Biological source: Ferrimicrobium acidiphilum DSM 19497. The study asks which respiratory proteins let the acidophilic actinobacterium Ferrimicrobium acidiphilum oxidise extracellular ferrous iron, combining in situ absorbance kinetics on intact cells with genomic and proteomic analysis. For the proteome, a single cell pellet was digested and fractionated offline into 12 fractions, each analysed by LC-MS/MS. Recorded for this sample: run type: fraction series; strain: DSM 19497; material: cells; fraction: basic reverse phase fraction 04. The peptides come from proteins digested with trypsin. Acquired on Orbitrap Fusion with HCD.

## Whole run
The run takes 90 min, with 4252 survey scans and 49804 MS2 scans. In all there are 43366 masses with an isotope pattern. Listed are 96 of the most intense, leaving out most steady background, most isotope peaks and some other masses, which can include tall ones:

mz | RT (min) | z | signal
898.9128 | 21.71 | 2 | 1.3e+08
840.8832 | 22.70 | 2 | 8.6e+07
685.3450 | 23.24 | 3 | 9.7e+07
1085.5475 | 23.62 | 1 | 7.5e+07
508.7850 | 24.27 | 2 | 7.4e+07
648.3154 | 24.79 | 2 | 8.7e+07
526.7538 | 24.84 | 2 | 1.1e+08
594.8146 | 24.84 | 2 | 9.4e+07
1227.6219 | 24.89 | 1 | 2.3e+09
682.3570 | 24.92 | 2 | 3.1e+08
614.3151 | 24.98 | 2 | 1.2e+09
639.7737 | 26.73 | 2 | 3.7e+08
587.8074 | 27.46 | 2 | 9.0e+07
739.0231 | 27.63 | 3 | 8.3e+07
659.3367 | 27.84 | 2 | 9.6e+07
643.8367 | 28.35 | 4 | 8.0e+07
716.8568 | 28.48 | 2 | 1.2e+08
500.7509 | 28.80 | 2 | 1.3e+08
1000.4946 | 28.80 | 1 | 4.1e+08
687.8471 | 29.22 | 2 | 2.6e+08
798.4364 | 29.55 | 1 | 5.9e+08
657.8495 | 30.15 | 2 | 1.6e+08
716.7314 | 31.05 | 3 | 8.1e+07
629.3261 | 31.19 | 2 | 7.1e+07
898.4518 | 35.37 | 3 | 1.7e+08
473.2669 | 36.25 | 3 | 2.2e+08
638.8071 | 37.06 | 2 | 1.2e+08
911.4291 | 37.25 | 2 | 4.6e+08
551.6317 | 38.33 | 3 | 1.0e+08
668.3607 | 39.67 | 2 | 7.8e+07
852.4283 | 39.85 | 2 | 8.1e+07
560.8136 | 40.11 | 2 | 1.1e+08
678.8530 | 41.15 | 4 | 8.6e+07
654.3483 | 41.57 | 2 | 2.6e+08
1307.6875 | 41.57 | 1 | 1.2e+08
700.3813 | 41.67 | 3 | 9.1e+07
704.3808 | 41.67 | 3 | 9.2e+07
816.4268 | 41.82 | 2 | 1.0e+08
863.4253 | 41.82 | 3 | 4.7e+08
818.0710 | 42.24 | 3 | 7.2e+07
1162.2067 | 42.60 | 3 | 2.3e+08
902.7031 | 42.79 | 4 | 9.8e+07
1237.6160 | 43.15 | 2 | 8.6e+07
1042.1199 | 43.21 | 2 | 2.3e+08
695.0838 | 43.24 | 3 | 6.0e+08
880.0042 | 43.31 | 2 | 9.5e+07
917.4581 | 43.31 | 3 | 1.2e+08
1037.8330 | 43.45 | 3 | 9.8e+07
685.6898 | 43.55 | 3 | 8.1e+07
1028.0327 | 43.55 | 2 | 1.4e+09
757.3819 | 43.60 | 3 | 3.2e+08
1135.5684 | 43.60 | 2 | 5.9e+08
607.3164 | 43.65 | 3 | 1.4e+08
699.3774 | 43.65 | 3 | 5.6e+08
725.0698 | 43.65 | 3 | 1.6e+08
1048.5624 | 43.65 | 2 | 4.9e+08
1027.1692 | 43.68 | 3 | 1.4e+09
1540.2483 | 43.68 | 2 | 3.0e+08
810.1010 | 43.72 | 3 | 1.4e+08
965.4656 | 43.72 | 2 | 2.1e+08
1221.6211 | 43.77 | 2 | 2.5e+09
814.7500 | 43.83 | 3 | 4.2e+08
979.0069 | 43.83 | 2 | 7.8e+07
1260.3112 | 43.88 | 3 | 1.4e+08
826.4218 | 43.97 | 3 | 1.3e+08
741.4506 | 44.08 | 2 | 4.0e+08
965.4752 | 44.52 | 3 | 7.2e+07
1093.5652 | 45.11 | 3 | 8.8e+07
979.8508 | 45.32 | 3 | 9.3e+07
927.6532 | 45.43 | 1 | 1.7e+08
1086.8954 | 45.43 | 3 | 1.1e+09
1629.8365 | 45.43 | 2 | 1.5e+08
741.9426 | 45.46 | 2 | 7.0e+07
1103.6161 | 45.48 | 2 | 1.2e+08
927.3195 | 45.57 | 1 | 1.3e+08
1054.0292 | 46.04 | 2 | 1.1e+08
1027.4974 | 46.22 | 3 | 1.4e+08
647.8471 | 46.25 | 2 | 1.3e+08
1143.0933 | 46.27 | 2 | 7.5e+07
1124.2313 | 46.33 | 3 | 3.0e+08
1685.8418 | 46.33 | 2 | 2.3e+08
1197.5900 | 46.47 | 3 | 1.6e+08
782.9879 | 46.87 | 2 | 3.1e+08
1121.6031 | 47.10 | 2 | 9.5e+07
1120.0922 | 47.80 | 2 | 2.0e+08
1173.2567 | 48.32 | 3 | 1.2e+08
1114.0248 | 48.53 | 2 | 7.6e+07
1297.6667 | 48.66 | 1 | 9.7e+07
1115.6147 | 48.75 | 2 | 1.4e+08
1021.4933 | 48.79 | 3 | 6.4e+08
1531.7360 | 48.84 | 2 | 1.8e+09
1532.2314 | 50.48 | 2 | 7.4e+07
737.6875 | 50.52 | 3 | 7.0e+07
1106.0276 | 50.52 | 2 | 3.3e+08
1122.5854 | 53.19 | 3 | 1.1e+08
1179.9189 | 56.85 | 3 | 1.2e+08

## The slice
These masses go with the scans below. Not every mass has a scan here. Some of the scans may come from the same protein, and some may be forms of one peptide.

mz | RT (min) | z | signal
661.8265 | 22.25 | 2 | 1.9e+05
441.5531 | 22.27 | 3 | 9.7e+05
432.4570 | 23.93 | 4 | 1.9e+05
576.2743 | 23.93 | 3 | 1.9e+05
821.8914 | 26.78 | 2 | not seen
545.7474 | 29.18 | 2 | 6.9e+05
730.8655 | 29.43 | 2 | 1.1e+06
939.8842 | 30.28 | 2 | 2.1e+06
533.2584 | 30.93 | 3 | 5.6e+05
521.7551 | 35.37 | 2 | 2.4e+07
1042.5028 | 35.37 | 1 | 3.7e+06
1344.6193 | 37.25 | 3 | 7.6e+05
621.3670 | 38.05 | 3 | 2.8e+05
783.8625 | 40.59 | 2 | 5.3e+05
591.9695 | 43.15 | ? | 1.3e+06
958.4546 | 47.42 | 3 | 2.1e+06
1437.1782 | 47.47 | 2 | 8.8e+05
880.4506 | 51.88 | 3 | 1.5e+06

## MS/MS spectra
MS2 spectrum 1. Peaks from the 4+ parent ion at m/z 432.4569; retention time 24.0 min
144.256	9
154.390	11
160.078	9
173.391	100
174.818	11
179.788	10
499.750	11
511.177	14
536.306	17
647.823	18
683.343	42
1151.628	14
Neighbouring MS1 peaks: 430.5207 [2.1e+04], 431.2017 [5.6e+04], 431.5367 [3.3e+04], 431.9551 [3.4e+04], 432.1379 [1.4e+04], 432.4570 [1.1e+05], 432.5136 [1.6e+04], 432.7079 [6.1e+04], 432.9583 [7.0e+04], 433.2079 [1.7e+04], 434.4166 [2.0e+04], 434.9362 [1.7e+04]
Assignment: MTEADSDEKRLEFR, uncertain
Peak annotations: 647.823 [y10++], 683.343 [y11++]

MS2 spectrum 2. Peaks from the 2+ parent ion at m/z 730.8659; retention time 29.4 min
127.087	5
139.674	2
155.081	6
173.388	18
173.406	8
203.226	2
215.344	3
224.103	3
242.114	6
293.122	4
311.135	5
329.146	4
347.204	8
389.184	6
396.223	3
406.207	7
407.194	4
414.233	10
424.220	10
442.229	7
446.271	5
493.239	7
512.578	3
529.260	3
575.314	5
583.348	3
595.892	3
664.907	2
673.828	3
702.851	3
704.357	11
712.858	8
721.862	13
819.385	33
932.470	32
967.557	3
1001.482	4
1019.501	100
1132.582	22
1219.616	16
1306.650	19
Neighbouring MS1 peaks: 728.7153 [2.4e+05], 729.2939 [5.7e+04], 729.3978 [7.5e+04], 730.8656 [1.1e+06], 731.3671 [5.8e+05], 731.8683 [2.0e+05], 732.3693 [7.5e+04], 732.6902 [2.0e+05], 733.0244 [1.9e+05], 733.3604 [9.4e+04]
Assignment: GPSSLSLDEEVATR, secure
Peak annotations: 347.204 [y3], 446.271 [y4], 575.314 [y5], 704.357 [y6], 819.385 [y7], 932.470 [y8], 1019.501 [y9], 1132.582 [y10], 1219.616 [y11], 1306.650 [y12], 155.081 [b2], 242.114 [b3], 329.146 [b4], 442.229 [b5], 529.260 [b6], 1001.482 [y9-H2O], 224.103 [b3-H2O], 311.135 [b4-H2O], 424.220 [b5-H2O], 127.087 [a2], 414.233 [a5], 721.862 [precursor-H2O++]

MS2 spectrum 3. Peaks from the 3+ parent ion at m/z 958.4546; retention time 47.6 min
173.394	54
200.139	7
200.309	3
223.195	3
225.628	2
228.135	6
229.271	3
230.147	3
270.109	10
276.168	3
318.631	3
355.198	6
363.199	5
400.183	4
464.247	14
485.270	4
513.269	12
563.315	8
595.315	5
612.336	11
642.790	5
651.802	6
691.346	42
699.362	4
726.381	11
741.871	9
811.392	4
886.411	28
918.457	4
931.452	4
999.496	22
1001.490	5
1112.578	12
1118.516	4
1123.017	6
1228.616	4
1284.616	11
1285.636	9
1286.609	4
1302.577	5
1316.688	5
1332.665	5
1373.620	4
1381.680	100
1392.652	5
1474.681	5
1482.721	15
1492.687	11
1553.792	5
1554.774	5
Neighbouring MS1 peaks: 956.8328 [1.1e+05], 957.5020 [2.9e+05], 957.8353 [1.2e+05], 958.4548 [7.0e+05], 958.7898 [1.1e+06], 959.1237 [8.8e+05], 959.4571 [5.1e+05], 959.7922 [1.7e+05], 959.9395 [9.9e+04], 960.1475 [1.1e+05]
Assignment: NLDGLVSGMAC(+57.02)TTATPGDIIC(+57.02)YVTSTR, secure
Peak annotations: 276.168 [y2], 363.199 [y3], 464.247 [y4], 563.315 [y5], 726.381 [y6], 886.411 [y7], 999.496 [y8], 1112.578 [y9], 1284.616 [y11], 1381.680 [y12], 691.346 [y12++], 1482.721 [y13], 741.871 [y13++], 228.135 [b2], 400.183 [b4], 513.269 [b5], 612.336 [b6], 699.362 [b7], 1492.687 [b15], 595.315 [b6-NH3], 1302.577 [b13-H2O], 1373.620 [b14-H2O], 1474.681 [b15-H2O], 200.139 [a2], 485.270 [a5], 270.109 [internal-PGD]

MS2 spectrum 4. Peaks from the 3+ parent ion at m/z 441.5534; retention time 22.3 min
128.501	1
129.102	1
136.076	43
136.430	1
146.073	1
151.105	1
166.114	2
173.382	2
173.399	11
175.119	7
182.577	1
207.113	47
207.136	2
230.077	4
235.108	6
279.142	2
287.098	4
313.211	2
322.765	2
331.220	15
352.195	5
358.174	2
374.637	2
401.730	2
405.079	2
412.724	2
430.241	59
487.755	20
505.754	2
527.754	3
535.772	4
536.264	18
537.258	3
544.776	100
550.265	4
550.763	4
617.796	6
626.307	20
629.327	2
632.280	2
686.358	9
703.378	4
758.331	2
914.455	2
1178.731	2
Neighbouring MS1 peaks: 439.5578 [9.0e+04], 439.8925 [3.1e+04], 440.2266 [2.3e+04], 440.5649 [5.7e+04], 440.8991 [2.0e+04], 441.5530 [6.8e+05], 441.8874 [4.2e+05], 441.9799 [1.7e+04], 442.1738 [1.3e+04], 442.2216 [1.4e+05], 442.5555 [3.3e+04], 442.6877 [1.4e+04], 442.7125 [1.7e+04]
Assignment: AYNDGVGSLDRR, secure
Peak annotations: 175.119 [y1], 331.220 [y2], 166.114 [y2++], 703.378 [y6], 352.195 [y6++], 401.730 [y7++], 430.241 [y8++], 487.755 [y9++], 544.776 [y10++], 626.307 [y11++], 235.108 [b2], 313.211 [y2-H2O], 686.358 [y6-NH3], 535.772 [y10-H2O++], 536.264 [y10-NH3++], 617.796 [y11-NH3++], 207.113 [a2], 230.077 [internal-ND], 287.098 [internal-NDG], 136.076 [imm. Y]

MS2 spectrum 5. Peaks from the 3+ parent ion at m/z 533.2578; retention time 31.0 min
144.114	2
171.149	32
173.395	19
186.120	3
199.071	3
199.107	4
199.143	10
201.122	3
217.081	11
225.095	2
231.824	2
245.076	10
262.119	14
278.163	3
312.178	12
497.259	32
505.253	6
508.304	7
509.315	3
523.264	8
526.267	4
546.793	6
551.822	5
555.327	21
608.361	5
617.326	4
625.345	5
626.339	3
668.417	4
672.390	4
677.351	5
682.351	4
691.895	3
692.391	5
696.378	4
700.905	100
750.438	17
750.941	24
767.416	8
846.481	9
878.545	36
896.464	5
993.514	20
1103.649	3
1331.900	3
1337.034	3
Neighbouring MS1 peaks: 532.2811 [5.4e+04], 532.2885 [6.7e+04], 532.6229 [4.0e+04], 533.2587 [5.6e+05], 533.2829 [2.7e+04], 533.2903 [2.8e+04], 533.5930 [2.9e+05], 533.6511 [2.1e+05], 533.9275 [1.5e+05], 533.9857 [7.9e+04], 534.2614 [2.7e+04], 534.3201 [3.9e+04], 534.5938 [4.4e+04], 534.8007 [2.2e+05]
Assignment: DEFNVPEAAVVDHR, secure
Peak annotations: 312.178 [y2], 526.267 [y4], 625.345 [y5], 696.378 [y6], 767.416 [y7], 896.464 [y8], 993.514 [y9], 497.259 [y9++], 546.793 [y10++], 677.351 [y12++], 245.076 [b2], 217.081 [a2]

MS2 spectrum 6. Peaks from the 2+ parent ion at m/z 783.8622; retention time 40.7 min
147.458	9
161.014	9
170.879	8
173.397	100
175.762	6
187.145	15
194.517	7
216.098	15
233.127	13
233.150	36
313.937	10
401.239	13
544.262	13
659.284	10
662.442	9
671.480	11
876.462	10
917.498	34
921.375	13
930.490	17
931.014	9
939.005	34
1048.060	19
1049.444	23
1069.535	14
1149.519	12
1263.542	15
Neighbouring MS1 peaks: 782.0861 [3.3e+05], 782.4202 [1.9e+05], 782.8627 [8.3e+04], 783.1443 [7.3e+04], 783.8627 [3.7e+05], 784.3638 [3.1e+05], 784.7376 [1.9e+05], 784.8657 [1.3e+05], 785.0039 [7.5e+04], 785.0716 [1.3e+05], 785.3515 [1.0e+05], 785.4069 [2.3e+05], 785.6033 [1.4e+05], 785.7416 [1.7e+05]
Assignment: ITDVDDFDQVDATL, probable
Peak annotations: 233.150 [y2], 544.262 [b5], 659.284 [b6], 1049.444 [b9], 1263.542 [b11], 187.145 [a2]

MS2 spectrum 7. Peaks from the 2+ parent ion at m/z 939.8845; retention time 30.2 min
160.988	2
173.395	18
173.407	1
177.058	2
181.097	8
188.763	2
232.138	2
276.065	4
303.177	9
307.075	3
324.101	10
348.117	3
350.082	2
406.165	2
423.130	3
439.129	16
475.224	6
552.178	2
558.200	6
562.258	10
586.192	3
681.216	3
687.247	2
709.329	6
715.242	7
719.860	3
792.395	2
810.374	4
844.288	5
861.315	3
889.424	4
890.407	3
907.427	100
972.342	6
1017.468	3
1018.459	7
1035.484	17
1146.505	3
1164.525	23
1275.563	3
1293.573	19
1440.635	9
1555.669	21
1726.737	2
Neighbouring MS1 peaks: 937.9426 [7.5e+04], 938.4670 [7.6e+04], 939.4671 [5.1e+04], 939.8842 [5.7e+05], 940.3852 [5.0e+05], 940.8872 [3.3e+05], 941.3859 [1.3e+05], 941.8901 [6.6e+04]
Assignment: YC(+57.02)DFEEQPTFSGDAGR, secure
Peak annotations: 232.138 [y2], 303.177 [y3], 475.224 [y5], 562.258 [y6], 709.329 [y7], 810.374 [y8], 907.427 [y9], 1035.484 [y10], 1164.525 [y11], 1293.573 [y12], 1440.635 [y13], 1555.669 [y14], 324.101 [b2], 439.129 [b3], 586.192 [b4], 715.242 [b5], 844.288 [b6], 972.342 [b7], 889.424 [y9-H2O], 890.407 [y9-NH3], 1017.468 [y10-H2O], 1018.459 [y10-NH3], 1146.505 [y11-H2O], 1275.563 [y12-H2O], 558.200 [a4], 687.247 [a5], 276.065 [internal-C(+57.02)D], 423.130 [internal-C(+57.02)DF], 552.178 [internal-C(+57.02)DFE]

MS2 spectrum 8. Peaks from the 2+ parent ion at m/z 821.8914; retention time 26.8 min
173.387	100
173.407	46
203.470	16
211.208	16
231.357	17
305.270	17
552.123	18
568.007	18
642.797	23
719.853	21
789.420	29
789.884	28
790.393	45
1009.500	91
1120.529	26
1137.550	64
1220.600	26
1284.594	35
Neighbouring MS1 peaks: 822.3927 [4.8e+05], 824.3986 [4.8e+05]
Assignment: VSTAM(+15.99)QGYTEELAAR, probable
Peak annotations: 789.420 [y7], 1009.500 [y9], 1137.550 [y10], 1284.594 [y11], 642.797 [y11++], 1120.529 [y10-NH3], 1220.600 [y11-CH4SO]

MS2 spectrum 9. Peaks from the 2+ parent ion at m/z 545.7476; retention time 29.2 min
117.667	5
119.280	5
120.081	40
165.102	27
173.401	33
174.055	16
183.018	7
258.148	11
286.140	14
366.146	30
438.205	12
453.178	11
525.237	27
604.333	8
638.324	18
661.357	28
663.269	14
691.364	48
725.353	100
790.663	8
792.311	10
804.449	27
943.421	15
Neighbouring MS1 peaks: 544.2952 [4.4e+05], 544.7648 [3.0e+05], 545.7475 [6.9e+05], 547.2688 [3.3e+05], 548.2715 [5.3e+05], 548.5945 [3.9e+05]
Assignment: FW(+31.99)SLSGM(+15.99)SK, probable
Peak annotations: 438.205 [y4], 525.237 [y5], 638.324 [y6], 725.353 [y7], 943.421 [y8], 366.146 [b2], 453.178 [b3], 661.357 [y7-CH4SO], 258.148 [internal-LSG], 120.081 [imm. F]

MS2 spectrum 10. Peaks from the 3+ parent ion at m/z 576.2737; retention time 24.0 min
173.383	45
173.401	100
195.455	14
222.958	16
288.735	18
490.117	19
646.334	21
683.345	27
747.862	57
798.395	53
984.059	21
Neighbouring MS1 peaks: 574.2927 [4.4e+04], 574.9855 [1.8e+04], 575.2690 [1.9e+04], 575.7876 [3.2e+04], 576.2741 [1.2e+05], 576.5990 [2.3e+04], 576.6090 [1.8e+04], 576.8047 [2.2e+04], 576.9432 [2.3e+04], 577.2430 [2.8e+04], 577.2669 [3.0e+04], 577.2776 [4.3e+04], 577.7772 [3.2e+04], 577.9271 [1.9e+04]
Assignment: MTEADSDEKRLEFR, uncertain
Peak annotations: 683.345 [y11++], 747.862 [y12++], 798.395 [y13++]

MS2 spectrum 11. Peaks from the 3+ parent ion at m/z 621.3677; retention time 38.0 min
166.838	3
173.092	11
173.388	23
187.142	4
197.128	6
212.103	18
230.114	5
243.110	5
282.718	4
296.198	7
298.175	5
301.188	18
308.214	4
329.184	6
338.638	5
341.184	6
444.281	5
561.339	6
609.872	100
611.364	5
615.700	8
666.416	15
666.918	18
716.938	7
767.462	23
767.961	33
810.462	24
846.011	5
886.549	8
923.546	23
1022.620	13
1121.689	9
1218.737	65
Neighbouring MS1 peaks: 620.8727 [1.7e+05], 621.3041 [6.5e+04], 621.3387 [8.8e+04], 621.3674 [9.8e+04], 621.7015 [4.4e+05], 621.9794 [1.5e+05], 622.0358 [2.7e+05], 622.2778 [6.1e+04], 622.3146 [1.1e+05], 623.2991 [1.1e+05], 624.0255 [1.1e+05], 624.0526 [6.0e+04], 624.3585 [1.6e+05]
Assignment: ATGVTTIPVVLSINHLAR, secure
Peak annotations: 810.462 [y7], 923.546 [y8], 1022.620 [y9], 1121.689 [y10], 1218.737 [y11], 609.872 [y11++], 666.416 [y12++], 716.938 [y13++], 767.462 [y14++], 173.092 [b2], 230.114 [b3], 329.184 [b4], 212.103 [b3-H2O], 301.188 [a4], 197.128 [internal-PV], 296.198 [internal-PVV], 666.918 [y12++ iso1], 767.961 [y14++ iso1]

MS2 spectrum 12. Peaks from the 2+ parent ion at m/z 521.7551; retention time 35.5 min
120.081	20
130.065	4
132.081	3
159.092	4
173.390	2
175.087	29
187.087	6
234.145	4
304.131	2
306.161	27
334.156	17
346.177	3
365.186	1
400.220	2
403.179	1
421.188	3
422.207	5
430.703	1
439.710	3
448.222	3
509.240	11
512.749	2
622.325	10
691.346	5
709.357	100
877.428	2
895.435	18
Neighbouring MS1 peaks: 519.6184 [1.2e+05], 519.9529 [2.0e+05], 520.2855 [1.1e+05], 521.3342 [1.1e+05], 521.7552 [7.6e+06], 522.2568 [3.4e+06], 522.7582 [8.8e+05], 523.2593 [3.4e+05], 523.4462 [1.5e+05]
Assignment: FWSLSGMSK, secure
Peak annotations: 234.145 [y2], 365.186 [y3], 422.207 [y4], 509.240 [y5], 622.325 [y6], 709.357 [y7], 895.435 [y8], 448.222 [y8++], 334.156 [b2], 421.188 [b3], 691.346 [y7-H2O], 346.177 [y7-H2O++], 877.428 [y8-H2O], 439.710 [y8-NH3++], 403.179 [b3-H2O], 306.161 [a2], 512.749 [precursor-H2O++], 120.081 [imm. F], 159.092 [imm. W]

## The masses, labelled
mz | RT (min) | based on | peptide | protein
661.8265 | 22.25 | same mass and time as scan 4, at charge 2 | AYNDGVGSLDRR | rmuC
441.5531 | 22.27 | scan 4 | AYNDGVGSLDRR | rmuC
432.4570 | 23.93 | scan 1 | MTEADSDEKRLEFR (uncertain) | rmuC, if the peptide is right
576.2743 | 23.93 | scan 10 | MTEADSDEKRLEFR (uncertain) | rmuC, if the peptide is right
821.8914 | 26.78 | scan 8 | VSTAM(+15.99)QGYTEELAAR | rmuC
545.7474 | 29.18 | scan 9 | FW(+31.99)SLSGM(+15.99)SK | Outer membrane protein assembly factor BamB (A0A0D8FPZ5)
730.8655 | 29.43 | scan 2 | GPSSLSLDEEVATR | tkt1
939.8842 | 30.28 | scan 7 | YC(+57.02)DFEEQPTFSGDAGR | rmuC
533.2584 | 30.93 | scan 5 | DEFNVPEAAVVDHR | tkt1
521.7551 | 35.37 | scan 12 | FWSLSGMSK | Outer membrane protein assembly factor BamB (A0A0D8FPZ5)
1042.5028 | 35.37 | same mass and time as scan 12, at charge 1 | FWSLSGMSK | Outer membrane protein assembly factor BamB (A0A0D8FPZ5)
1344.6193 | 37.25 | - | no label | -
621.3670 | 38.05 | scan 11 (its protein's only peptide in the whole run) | ATGVTTIPVVLSINHLAR | mdtA (rests on one peptide)
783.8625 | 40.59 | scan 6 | ITDVDDFDQVDATL | tkt1
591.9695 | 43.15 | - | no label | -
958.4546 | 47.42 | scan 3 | NLDGLVSGMAC(+57.02)TTATPGDIIC(+57.02)YVTSTR | Outer membrane protein assembly factor BamB (A0A0D8FPZ5)
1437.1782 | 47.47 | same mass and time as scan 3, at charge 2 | NLDGLVSGMAC(+57.02)TTATPGDIIC(+57.02)YVTSTR | Outer membrane protein assembly factor BamB (A0A0D8FPZ5)
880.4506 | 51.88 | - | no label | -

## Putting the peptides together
- Scans 2, 5 and 6: 3 peptides of Transketolase (tkt1, A0A0D8FXP6). These scans cover residues 148-161, 204-217 and 228-241 of its 661 residues.
- Scans 3, 9 and 12: 2 peptides of Outer membrane protein assembly factor BamB (FEAC_29150, A0A0D8FPZ5). These scans cover residues 84-92 and 302-328 of its 343 residues.
- Scans 4, 7 and 8: 3 peptides of DNA recombination protein RmuC (rmuC, A0A0D8FXR2). These scans cover residues 88-102, 199-214 and 377-388 of its 428 residues. Scans 1 and 10 may belong here too.